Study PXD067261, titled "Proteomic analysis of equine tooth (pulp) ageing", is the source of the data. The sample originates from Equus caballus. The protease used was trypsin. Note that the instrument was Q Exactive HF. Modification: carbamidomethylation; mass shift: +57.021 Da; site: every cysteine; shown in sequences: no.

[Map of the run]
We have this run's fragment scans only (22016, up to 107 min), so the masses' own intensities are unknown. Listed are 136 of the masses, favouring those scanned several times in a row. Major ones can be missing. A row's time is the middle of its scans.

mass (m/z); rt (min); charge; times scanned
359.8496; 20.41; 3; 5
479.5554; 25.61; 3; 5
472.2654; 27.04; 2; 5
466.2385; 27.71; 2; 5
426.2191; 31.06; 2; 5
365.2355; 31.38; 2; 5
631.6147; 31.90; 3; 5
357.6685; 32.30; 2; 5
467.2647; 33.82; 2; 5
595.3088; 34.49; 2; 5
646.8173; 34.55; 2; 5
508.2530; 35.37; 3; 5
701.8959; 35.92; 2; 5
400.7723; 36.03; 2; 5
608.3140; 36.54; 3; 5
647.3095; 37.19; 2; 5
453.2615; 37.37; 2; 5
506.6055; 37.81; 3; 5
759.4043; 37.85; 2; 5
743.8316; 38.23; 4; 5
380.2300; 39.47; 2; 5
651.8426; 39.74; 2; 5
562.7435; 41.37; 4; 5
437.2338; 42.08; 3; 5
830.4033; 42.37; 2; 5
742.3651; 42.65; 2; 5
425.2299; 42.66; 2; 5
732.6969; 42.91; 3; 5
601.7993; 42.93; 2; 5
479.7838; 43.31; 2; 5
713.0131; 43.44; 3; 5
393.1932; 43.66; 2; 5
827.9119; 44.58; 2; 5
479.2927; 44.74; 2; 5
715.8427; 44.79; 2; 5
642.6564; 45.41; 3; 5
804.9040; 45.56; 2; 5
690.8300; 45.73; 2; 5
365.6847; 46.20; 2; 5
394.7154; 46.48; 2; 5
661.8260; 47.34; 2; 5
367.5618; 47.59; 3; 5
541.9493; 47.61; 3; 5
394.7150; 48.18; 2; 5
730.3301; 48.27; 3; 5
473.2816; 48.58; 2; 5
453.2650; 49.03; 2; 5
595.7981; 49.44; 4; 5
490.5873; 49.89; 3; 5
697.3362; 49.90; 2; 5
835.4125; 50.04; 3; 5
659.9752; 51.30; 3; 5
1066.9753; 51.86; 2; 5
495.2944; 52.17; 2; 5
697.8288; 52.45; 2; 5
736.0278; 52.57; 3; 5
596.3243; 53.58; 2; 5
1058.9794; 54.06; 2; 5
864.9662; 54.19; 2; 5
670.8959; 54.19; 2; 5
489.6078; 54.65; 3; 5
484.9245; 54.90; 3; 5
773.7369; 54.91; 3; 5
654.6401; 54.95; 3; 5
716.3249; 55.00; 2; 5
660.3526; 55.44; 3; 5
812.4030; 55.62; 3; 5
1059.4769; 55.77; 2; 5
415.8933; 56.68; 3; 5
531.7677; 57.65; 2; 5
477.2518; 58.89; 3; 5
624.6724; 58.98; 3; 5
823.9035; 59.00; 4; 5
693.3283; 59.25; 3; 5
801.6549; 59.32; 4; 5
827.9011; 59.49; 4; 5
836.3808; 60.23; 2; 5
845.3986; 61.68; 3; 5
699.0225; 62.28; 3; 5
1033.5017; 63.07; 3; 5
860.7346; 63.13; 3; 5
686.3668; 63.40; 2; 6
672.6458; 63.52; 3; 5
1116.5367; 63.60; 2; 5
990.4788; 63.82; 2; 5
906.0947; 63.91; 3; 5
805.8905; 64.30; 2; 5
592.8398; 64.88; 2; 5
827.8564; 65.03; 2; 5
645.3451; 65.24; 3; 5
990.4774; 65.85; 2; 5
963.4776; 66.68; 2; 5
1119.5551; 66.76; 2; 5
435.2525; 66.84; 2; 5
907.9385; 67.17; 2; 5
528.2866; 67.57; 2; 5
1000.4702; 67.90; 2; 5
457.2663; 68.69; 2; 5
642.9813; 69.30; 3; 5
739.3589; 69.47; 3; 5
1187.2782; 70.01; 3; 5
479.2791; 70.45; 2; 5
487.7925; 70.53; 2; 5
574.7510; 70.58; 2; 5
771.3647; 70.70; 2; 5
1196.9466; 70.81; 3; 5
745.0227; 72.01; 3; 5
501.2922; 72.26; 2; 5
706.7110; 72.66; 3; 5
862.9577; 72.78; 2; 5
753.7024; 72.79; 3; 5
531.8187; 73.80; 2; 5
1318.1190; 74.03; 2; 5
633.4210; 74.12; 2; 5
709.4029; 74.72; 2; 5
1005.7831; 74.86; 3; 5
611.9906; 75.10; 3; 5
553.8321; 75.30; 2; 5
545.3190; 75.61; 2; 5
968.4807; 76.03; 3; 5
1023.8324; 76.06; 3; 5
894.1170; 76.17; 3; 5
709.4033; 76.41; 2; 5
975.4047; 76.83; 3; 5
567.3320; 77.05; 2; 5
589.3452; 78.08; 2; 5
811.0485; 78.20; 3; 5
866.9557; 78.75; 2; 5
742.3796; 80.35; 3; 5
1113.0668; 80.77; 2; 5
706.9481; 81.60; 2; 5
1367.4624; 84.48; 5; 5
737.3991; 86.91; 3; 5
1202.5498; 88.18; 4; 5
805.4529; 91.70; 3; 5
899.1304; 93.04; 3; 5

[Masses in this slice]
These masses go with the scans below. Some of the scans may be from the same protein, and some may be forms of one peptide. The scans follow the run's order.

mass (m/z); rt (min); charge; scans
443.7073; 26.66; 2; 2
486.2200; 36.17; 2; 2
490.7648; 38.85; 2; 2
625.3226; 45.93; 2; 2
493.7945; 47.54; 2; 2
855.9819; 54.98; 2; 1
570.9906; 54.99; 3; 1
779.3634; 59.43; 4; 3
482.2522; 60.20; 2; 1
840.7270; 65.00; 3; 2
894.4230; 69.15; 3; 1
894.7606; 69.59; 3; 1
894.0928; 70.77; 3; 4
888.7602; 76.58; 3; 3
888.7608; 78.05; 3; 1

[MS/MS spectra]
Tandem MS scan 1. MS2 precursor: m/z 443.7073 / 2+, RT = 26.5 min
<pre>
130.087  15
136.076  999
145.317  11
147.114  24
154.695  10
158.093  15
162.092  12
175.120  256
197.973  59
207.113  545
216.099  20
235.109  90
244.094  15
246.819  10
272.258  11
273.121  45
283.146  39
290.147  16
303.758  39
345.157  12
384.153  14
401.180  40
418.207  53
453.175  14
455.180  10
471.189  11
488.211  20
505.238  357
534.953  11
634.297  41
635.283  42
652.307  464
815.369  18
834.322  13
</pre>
What it could be:
* AYFSQDR (very high, 99%)
Source protein: Matrix metalloproteinase-9 (MMP9, F7AGL5)
Peak annotations: 136.076 = Y immonium | 158.093 = y1-17 | 175.120 = y1 | 207.113 = a2 | 216.099 = internal SQ | 235.109 = b2 | 244.094 = internal QD | 273.121 = y2-17 | 290.147 = y2 | 401.180 = y3-17 | 418.207 = y3 | 488.211 = y4-17 | 505.238 = y4 | 634.297 = y5-18 | 635.283 = y5-17 | 652.307 = y5 | 815.369 = y6

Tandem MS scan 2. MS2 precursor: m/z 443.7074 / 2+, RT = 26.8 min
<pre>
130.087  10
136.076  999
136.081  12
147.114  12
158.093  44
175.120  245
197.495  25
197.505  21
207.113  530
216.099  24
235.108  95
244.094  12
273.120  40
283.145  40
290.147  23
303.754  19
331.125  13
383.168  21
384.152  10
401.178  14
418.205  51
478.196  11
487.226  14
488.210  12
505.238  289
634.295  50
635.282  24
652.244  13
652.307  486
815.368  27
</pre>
Same precursor as scan 1 and at about the same time. Shared peaks include scan 1's b2, y1, y2, y3, y4, y5 and y6.
What it could be:
* AYFSQDR (very high, 99%)
Source protein: Matrix metalloproteinase-9 (MMP9, F7AGL5)
Peak annotations: 136.076 = Y immonium | 158.093 = y1-17 | 175.120 = y1 | 207.113 = a2 | 216.099 = internal SQ | 235.108 = b2 | 244.094 = internal QD | 273.120 = y2-17 | 290.147 = y2 | 331.125 = internal SQD | 401.178 = y3-17 | 418.205 = y3 | 478.196 = internal FSQD | 487.226 = y4-18 | 488.210 = y4-17 | 505.238 = y4 | 634.295 = y5-18 | 635.282 = y5-17 | 652.307 = y5 | 815.368 = y6

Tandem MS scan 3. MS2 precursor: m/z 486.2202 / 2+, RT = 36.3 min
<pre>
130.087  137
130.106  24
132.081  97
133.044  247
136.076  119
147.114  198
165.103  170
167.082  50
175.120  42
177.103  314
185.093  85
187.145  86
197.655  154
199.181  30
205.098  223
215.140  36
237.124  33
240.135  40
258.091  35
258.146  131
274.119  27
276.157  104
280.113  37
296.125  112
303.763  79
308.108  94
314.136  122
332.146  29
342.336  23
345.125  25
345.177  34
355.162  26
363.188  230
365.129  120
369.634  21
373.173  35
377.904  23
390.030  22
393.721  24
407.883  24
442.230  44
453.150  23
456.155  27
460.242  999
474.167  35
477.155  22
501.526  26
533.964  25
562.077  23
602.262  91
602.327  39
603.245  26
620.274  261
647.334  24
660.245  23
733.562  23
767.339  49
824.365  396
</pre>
What it could be:
* FGFCPSEK (very high, 99%)
Source protein: Matrix metalloproteinase-9 (MMP9, F7AGL5)
Peak annotations: 130.087 = y1-17 | 133.044 = C(cam) immonium | 147.114 = y1 | 167.082 = internal PS-18 | 177.103 = a2 | 185.093 = internal PS | 205.098 = b2 | 258.091 = internal CP | 258.146 = y2-18 | 276.157 = y2 | 280.113 = internal FC-28 | 296.125 = internal PSE-18 | 308.108 = internal FC | 314.136 = internal PSE | 345.125 = internal CPS | 345.177 = y3-18 | 363.188 = y3 | 365.129 = internal GFC | 442.230 = y4-18 | 460.242 = y4 | 474.167 = internal CPSE | 602.262 = y5-18 | 603.245 = y5-17 | 620.274 = y5 | 767.339 = y6 | 824.365 = y7

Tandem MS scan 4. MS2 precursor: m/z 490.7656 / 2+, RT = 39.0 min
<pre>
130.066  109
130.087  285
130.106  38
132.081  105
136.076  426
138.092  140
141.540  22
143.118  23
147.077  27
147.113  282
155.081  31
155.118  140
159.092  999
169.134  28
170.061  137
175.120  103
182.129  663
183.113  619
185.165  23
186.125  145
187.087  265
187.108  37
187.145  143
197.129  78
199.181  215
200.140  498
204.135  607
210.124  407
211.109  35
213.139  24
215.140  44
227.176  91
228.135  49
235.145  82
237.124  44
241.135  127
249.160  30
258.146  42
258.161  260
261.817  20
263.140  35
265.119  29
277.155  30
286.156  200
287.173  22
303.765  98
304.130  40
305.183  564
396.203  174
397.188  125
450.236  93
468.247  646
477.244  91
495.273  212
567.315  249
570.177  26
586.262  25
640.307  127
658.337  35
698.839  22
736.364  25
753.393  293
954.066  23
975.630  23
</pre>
What it could be:
* QVWVYTGK (very high, 99%)
Source protein: Matrix metalloproteinase-9 (MMP9, F7AGL5)
Peak annotations: 130.087 = y1-17 | 136.076 = Y immonium | 147.113 = y1 | 159.092 = W immonium | 186.125 = y2-18 | 187.108 = y2-17 | 200.140 = a2 | 204.135 = y2 | 210.124 = b2-18 | 211.109 = b2-17 | 228.135 = b2 | 235.145 = internal VY-28 | 237.124 = internal YT-28 | 258.161 = internal VW-28 | 263.140 = internal VY | 265.119 = internal YT | 286.156 = internal VW | 287.173 = y3-18 | 305.183 = y3 | 396.203 = b3-18 | 397.188 = b3-17 | 450.236 = y4-18 | 468.247 = y4 | 495.273 = b4-18 | 567.315 = y5 | 658.337 = b5-18 | 736.364 = y6-17 | 753.393 = y6

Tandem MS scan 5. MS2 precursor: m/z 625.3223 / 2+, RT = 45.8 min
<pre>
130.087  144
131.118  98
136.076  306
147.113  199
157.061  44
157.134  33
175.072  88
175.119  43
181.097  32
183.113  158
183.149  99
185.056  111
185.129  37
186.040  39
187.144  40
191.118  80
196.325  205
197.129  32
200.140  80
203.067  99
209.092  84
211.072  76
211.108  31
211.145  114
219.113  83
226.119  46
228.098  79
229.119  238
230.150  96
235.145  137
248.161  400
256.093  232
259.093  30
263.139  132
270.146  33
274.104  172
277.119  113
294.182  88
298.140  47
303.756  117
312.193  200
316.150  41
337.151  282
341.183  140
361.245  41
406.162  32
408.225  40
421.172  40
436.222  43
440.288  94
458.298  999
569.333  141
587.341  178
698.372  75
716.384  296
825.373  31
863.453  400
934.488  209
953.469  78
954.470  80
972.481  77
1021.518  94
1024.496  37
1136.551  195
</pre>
What it could be:
* LDSAFEEPLTK (very high, 99%)
Source protein: Matrix metalloproteinase-9 (MMP9, F7AGL5)
Peak annotations: 130.087 = y1-17 | 147.113 = y1 | 175.072 = internal DS-28 | 183.149 = internal PL-28 | 185.056 = internal DS-18 | 191.118 = internal AF-28 | 203.067 = internal DS | 211.108 = b2-18 | 211.145 = internal PL | 219.113 = internal AF | 229.119 = b2 | 230.150 = y2-18 | 248.161 = y2 | 256.093 = internal DSA-18 | 259.093 = internal EE | 274.104 = internal DSA | 277.119 = internal FE | 294.182 = internal PLT-18 | 298.140 = b3-18 | 312.193 = internal PLT | 316.150 = b3 | 361.245 = y3 | 406.162 = internal FEE | 421.172 = internal DSAF | 440.288 = y4-18 | 458.298 = y4 | 569.333 = y5-18 | 587.341 = y5 | 698.372 = y6-18 | 716.384 = y6 | 863.453 = y7 | 934.488 = y8 | 1021.518 = y9 | 1136.551 = y10

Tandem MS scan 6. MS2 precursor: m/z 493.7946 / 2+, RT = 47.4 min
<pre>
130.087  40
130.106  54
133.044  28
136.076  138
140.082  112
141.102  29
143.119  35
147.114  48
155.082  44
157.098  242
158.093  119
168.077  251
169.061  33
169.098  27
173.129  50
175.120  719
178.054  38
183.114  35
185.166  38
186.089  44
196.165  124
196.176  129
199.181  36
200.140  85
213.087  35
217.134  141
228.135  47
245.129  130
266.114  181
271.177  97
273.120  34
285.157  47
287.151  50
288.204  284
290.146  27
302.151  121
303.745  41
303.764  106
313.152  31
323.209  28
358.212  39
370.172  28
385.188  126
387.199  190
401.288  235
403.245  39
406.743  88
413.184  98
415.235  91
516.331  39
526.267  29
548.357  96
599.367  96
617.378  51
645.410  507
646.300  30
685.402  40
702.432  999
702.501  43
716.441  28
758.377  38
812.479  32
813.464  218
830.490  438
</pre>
What it could be:
* GVQGPFLIR (very high, 99%)
Source protein: Matrix metalloproteinase-9 (MMP9, F7AGL5)
Peak annotations: 155.082 = internal GP | 157.098 = b2 | 158.093 = y1-17 | 175.120 = y1 | 186.089 = internal QG | 200.140 = internal VQ-28 | 217.134 = internal PF-28 | 228.135 = internal VQ | 245.129 = internal PF | 271.177 = y2-17 | 285.157 = b3 | 288.204 = y2 | 302.151 = internal GPF | 323.209 = y5(2+) | 358.212 = internal PFL | 401.288 = y3 | 415.235 = internal GPFL | 548.357 = y4 | 645.410 = y5 | 685.402 = y6-17 | 702.432 = y6 | 813.464 = y7-17 | 830.490 = y7

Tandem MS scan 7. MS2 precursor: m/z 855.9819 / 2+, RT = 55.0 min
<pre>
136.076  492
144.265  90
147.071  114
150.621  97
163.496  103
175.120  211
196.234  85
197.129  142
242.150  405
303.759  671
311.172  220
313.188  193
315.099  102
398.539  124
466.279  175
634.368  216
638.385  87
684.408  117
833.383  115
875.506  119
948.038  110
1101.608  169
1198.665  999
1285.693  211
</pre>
What it could be:
* AGLALSPPEGALPAPPPR (very high, 99%)
Source protein: V-type proton ATPase subunit a (TCIRG1, F6T0R5)
Peak annotations: 175.120 = y1 | 242.150 = b3 | 313.188 = b4 | 466.279 = y4 | 634.368 = y6 | 875.506 = y9 | 1101.608 = y11 | 1198.665 = y12 | 1285.693 = y13

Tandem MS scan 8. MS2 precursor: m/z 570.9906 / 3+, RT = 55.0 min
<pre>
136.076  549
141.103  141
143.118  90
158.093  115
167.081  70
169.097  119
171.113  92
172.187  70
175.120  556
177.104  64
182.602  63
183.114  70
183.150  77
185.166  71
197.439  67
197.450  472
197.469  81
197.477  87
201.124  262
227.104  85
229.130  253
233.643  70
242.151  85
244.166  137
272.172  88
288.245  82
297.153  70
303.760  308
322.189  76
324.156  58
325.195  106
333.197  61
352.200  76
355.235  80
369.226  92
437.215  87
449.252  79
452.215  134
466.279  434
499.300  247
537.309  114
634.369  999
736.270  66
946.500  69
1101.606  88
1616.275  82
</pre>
Same neutral mass as scan 7, at another charge and at about the same time. Recurring here: that scan's b3, y1, y4, y6 and y11.
What it could be:
* AGLALSPPEGALPAPPPR (high, 90%)
Source protein: V-type proton ATPase subunit a (TCIRG1, F6T0R5)
Peak annotations: 158.093 = y1-17 | 175.120 = y1 | 233.643 = y4(2+) | 242.151 = b3 | 272.172 = y2 | 324.156 = internal PPE | 352.200 = y3-17 | 355.235 = internal GLAL | 369.226 = y3 | 449.252 = y4-17 | 452.215 = internal PPEGA | 466.279 = y4 | 634.369 = y6 | 946.500 = b11-18 | 1101.606 = y11

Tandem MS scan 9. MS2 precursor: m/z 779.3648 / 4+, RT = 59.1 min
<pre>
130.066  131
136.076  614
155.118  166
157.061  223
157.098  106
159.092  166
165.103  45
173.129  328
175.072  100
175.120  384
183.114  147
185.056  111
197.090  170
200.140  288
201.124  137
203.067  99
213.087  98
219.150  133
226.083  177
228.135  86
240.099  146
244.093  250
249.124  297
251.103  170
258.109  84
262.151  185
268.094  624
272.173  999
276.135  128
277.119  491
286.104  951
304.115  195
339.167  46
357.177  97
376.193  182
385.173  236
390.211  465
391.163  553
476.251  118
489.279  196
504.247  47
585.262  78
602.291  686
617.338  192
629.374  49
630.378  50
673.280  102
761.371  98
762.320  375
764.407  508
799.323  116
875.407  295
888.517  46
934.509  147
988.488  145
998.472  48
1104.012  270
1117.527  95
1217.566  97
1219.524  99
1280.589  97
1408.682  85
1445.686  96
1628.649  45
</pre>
What it could be: unknown
Some peaks fit a peptide that may have been co-isolated: DSTVFENLPDEADRDKYELLCPDNTR/4 at m/z 778.86, with 175.120 = y1 | 203.067 = b2 | 304.115 = b3 | 390.211 = y3 | 602.291 = y5 | 762.320 = y6 | 875.407 = y7 | 988.488 = y8 | 1117.527 = y9 | 1280.589 = y10 | 1408.682 = y11

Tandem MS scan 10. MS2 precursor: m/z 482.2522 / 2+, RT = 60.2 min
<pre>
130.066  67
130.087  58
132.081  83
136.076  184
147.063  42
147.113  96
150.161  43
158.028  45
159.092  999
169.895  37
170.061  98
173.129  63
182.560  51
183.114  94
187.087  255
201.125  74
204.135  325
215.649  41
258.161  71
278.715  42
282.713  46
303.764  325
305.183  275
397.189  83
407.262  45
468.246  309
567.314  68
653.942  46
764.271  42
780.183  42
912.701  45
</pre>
Relative to scan 4, the neutral mass is about 17.03 Da lighter. Shared peaks include that scan's y1, y2, y3, y4 and y5.
What it could be:
* (-17.03)-QVWVYTGK (very high, 99%)
Source protein: Matrix metalloproteinase-9 (MMP9, F7AGL5)
Peak annotations: 130.087 = y1-17 | 136.076 = Y immonium | 147.113 = y1 | 159.092 = W immonium | 183.114 = a2 | 204.135 = y2 | 305.183 = y3 | 397.189 = b3 | 468.246 = y4 | 567.314 = y5

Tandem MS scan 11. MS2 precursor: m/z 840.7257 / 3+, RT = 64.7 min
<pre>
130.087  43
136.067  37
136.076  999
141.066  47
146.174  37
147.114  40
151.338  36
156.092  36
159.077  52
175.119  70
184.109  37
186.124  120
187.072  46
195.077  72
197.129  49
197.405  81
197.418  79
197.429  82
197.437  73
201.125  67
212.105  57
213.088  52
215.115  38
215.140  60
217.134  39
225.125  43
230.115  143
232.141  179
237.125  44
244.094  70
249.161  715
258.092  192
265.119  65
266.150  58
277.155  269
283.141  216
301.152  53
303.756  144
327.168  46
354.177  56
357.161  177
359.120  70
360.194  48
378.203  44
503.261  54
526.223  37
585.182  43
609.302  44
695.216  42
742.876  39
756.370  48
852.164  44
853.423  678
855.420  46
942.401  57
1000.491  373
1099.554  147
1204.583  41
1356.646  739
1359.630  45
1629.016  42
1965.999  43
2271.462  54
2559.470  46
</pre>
What it could be:
* LYTQDGN(+0.98)ADGKPCVFPFTFEGR (moderate, 65%)
* LYTQDGNADGKPCVFPFTFEGR via the M+1 peak (very low, 15%)
* LYTQ(+0.98)DGNADGKPCVFPFTFEGR (very low, 10%)
Source protein: Matrix metalloproteinase-9 (MMP9, F7AGL5)
Peak annotations for the first candidate: 136.076 = Y immonium | 159.077 = internal N(+0.98)A-28 | 175.119 = y1 | 186.124 = internal GK | 187.072 = internal N(+0.98)A | 212.105 = internal TQ-18 | 215.115 = y2-17 | 230.115 = internal TQ | 232.141 = y2 | 237.125 = internal YT-28 | 244.094 = internal QD | 249.161 = a2 | 258.092 = internal PC | 265.119 = internal YT | 277.155 = b2 | 301.152 = internal DGK | 357.161 = internal PCV | 359.120 = internal DGN(+0.98)A | 360.194 = b3-18 | 378.203 = b3 | 609.302 = y5 | 742.876 = y12(2+) | 756.370 = y6 | 853.423 = y7 | 855.420 = y15-18(2+) | 1000.491 = y8 | 1099.554 = y9 | 1356.646 = y11

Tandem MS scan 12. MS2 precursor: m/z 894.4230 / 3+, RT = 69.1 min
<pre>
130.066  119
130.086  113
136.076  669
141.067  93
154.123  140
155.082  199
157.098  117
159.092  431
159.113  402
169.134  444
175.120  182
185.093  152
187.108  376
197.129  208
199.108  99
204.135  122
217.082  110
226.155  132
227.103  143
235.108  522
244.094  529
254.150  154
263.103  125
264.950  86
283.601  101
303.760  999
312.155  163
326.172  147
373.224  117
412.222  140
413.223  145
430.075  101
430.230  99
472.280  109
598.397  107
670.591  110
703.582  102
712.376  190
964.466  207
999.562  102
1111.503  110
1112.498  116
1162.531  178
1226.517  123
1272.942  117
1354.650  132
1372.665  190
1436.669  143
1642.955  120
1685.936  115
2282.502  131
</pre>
What it could be:
* SVSPVDQMFPGVPLDM(+15.99)HDVFQYR via the M+1 peak (moderate, 75%)
* SVSPVDQ(+0.98)MFPGVPLDM(+15.99)HDVFQYR (very low, 15%)
Source protein: Matrix metalloproteinase-9 (MMP9, F7AGL5)
Peak annotations for the first candidate: 136.076 = Y immonium | 159.113 = a2 | 175.120 = y1 | 187.108 = b2 | 254.150 = internal PGV | 312.155 = internal PVD | 326.172 = internal PLD | 712.376 = y5 | 964.466 = y7 | 1111.503 = y8 | 1112.498 = y8 isotope | 1162.531 = y9-64 | 1226.517 = y9 | 1372.665 = y11-64 | 1436.669 = y11

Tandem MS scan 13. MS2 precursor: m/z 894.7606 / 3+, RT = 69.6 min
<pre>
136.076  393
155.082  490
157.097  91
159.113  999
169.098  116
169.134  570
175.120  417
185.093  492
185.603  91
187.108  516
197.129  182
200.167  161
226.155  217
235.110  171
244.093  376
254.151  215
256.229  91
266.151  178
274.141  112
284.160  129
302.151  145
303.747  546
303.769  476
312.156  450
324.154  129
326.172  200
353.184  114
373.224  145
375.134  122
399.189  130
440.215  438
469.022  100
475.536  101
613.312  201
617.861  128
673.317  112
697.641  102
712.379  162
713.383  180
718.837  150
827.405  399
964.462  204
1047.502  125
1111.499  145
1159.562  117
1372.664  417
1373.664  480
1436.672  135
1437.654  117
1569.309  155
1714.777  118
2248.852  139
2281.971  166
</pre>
What it could be:
* SVSPVDQMFPGVPLDM(+15.99)HDVFQYR via the M+2 peak (high, 85%)
Source protein: Matrix metalloproteinase-9 (MMP9, F7AGL5)
Peak annotations: 136.076 = Y immonium | 159.113 = a2 | 169.098 = b2-18 | 175.120 = y1 | 187.108 = b2 | 254.151 = internal PGV | 266.151 = internal VSP-18 | 274.141 = b3 | 284.160 = internal VSP | 302.151 = internal FPG | 312.156 = internal PVD | 326.172 = internal PLD | 353.184 = b4-18 | 375.134 = internal DQM | 399.189 = internal SPVD | 440.215 = internal PVDQ | 613.312 = y4 | 712.379 = y5 | 713.383 = y5 isotope | 718.837 = y11(2+) | 827.405 = y6 | 964.462 = y7 | 1047.502 = y8-64 | 1111.499 = y8 | 1372.664 = y11-64 | 1373.664 = y11-64 isotope | 1436.672 = y11

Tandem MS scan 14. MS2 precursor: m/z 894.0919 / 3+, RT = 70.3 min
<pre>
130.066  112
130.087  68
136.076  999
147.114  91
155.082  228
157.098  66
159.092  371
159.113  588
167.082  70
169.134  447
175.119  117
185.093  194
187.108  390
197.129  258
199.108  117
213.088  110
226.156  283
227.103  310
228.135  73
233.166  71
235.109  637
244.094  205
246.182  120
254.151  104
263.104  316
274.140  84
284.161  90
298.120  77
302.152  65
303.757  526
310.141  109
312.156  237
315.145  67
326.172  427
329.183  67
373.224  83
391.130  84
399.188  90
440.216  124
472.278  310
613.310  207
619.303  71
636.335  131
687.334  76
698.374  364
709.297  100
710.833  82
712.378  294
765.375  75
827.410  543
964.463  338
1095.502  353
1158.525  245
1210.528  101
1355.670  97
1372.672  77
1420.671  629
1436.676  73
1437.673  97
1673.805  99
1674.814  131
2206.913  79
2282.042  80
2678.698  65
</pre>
What it could be:
* SVSPVDQM(+15.99)FPGVPLDMHDVFQYR (very high, 99%)
Source protein: Matrix metalloproteinase-9 (MMP9, F7AGL5)
Peak annotations: 136.076 = Y immonium | 159.113 = a2 | 175.119 = y1 | 187.108 = b2 | 254.151 = internal PGV | 274.140 = b3 | 284.161 = internal VSP | 302.152 = internal FPG | 312.156 = internal PVD | 326.172 = internal PLD | 391.130 = internal DQM(+15.99) | 399.188 = internal SPVD | 440.216 = internal PVDQ | 613.310 = y4 | 709.297 = internal PLDMHD | 710.833 = y11(2+) | 712.378 = y5 | 827.410 = y6 | 964.463 = y7 | 1095.502 = y8 | 1210.528 = y9 | 1420.671 = y11 | 1673.805 = y14 | 1674.814 = y14 isotope

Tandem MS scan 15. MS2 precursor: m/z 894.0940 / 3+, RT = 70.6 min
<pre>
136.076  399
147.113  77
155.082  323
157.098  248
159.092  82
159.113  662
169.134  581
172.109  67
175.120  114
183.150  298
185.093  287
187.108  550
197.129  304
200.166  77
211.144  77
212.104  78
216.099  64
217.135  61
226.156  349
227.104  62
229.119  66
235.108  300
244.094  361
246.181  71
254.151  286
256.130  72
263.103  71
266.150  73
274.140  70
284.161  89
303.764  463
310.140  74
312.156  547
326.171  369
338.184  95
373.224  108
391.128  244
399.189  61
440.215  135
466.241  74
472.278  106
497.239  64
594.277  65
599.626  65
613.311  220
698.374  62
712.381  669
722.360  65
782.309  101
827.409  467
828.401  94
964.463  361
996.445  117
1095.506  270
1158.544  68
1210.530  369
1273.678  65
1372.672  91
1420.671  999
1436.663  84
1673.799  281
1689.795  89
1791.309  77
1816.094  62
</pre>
The same precursor as scan 14 and at about the same time. Recurring here: that scan's y4, y5, y6, y7, y8, y9, y11 and y14.
What it could be:
* SVSPVDQM(+15.99)FPGVPLDMHDVFQYR (very high, 99%)
Source protein: Matrix metalloproteinase-9 (MMP9, F7AGL5)
Peak annotations: 136.076 = Y immonium | 155.082 = internal PG | 157.098 = internal GV | 159.113 = a2 | 169.134 = internal PV-28 | 175.120 = y1 | 183.150 = internal PL-28 | 185.093 = internal SP | 187.108 = b2 | 197.129 = internal PV | 211.144 = internal PL | 216.099 = internal DQ-28 | 229.119 = internal LD | 244.094 = internal DQ | 254.151 = internal PGV | 256.130 = b3-18 | 266.150 = internal VSP-18 | 274.140 = b3 | 284.161 = internal VSP | 312.156 = internal PVD | 326.171 = internal PLD | 338.184 = y2 | 391.128 = internal DQM(+15.99) | 399.189 = internal SPVD | 440.215 = internal PVDQ | 466.241 = y3 | 613.311 = y4 | 712.381 = y5 | 827.409 = y6 | 828.401 = y14-18(2+) | 964.463 = y7 | 1095.506 = y8 | 1210.530 = y9 | 1420.671 = y11 | 1673.799 = y14

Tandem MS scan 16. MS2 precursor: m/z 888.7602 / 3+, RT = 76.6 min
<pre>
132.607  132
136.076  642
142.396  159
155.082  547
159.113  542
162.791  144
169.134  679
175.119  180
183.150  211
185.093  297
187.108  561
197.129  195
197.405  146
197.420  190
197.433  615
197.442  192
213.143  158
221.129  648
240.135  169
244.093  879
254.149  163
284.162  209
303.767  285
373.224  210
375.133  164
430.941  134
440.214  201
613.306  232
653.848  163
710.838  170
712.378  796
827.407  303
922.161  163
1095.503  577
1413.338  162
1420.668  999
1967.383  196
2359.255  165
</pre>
Relative to scan 14, the neutral mass is about 16.00 Da lighter. Recurring here: scan 14's b2, y1, y4, y5, y6, y8, y11 and y11(2+).
What it could be:
* SVSPVDQMFPGVPLDMHDVFQYR (high, 90%)
Source protein: Matrix metalloproteinase-9 (MMP9, F7AGL5)
Peak annotations: 136.076 = Y immonium | 159.113 = a2 | 175.119 = y1 | 187.108 = b2 | 254.149 = internal PGV | 284.162 = internal VSP | 375.133 = internal DQM | 440.214 = internal PVDQ | 613.306 = y4 | 710.838 = y11(2+) | 712.378 = y5 | 827.407 = y6 | 1095.503 = y8 | 1420.668 = y11

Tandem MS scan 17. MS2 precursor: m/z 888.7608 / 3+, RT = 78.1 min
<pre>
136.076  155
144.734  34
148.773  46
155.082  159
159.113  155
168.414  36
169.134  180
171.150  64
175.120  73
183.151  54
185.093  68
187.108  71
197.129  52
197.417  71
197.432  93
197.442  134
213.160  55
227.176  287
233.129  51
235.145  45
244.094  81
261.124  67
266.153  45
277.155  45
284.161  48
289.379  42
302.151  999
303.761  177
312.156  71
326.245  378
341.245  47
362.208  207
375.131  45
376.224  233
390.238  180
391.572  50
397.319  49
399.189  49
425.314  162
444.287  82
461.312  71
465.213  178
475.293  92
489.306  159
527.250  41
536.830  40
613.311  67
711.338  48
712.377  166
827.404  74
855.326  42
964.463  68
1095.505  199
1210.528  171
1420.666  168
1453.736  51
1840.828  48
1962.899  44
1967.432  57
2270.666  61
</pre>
The same precursor as scan 16. Recurring here: scan 16's b2, y1, y4, y5, y6, y8 and y11.
What it could be:
* SVSPVDQMFPGVPLDMHDVFQYR (high, 90%)
Source protein: Matrix metalloproteinase-9 (MMP9, F7AGL5)
Peak annotations: 136.076 = Y immonium | 159.113 = a2 | 175.120 = y1 | 187.108 = b2 | 284.161 = internal VSP | 302.151 = internal FPG | 312.156 = internal PVD | 375.131 = internal DQM | 399.189 = internal SPVD | 613.311 = y4 | 712.377 = y5 | 827.404 = y6 | 964.463 = y7 | 1095.505 = y8 | 1210.528 = y9 | 1420.666 = y11

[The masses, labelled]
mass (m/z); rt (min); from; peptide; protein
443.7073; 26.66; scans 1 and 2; AYFSQDR; MMP9
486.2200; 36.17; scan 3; FGFCPSEK; MMP9
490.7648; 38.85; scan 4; QVWVYTGK; MMP9
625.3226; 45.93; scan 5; LDSAFEEPLTK; MMP9
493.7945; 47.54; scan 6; GVQGPFLIR; MMP9
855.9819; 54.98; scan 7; AGLALSPPEGALPAPPPR; TCIRG1
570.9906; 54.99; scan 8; AGLALSPPEGALPAPPPR; TCIRG1
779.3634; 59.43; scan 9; unlabelled; -
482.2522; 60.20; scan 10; (-17.03)-QVWVYTGK; MMP9
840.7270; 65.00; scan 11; LYTQDGN(+0.98)ADGKPCVFPFTFEGR (uncertain); MMP9
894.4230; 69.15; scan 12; SVSPVDQMFPGVPLDM(+15.99)HDVFQYR via the M+1 peak (uncertain); MMP9
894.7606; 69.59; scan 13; SVSPVDQMFPGVPLDM(+15.99)HDVFQYR via the M+2 peak; MMP9
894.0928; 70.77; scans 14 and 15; SVSPVDQM(+15.99)FPGVPLDMHDVFQYR; MMP9
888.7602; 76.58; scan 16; SVSPVDQMFPGVPLDMHDVFQYR; MMP9
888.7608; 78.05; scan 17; SVSPVDQMFPGVPLDMHDVFQYR; MMP9

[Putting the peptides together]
- Scans 1, 2, 3, 4, 5, 6, 10, 11, 12, 13, 14, 15, 16 and 17: 7 peptides of Matrix metalloproteinase-9 (MMP9, F7AGL5). These scans cover residues 268-297, 556-564, 574-584, 593-600, 653-675 and 678-684 of its 714 residues.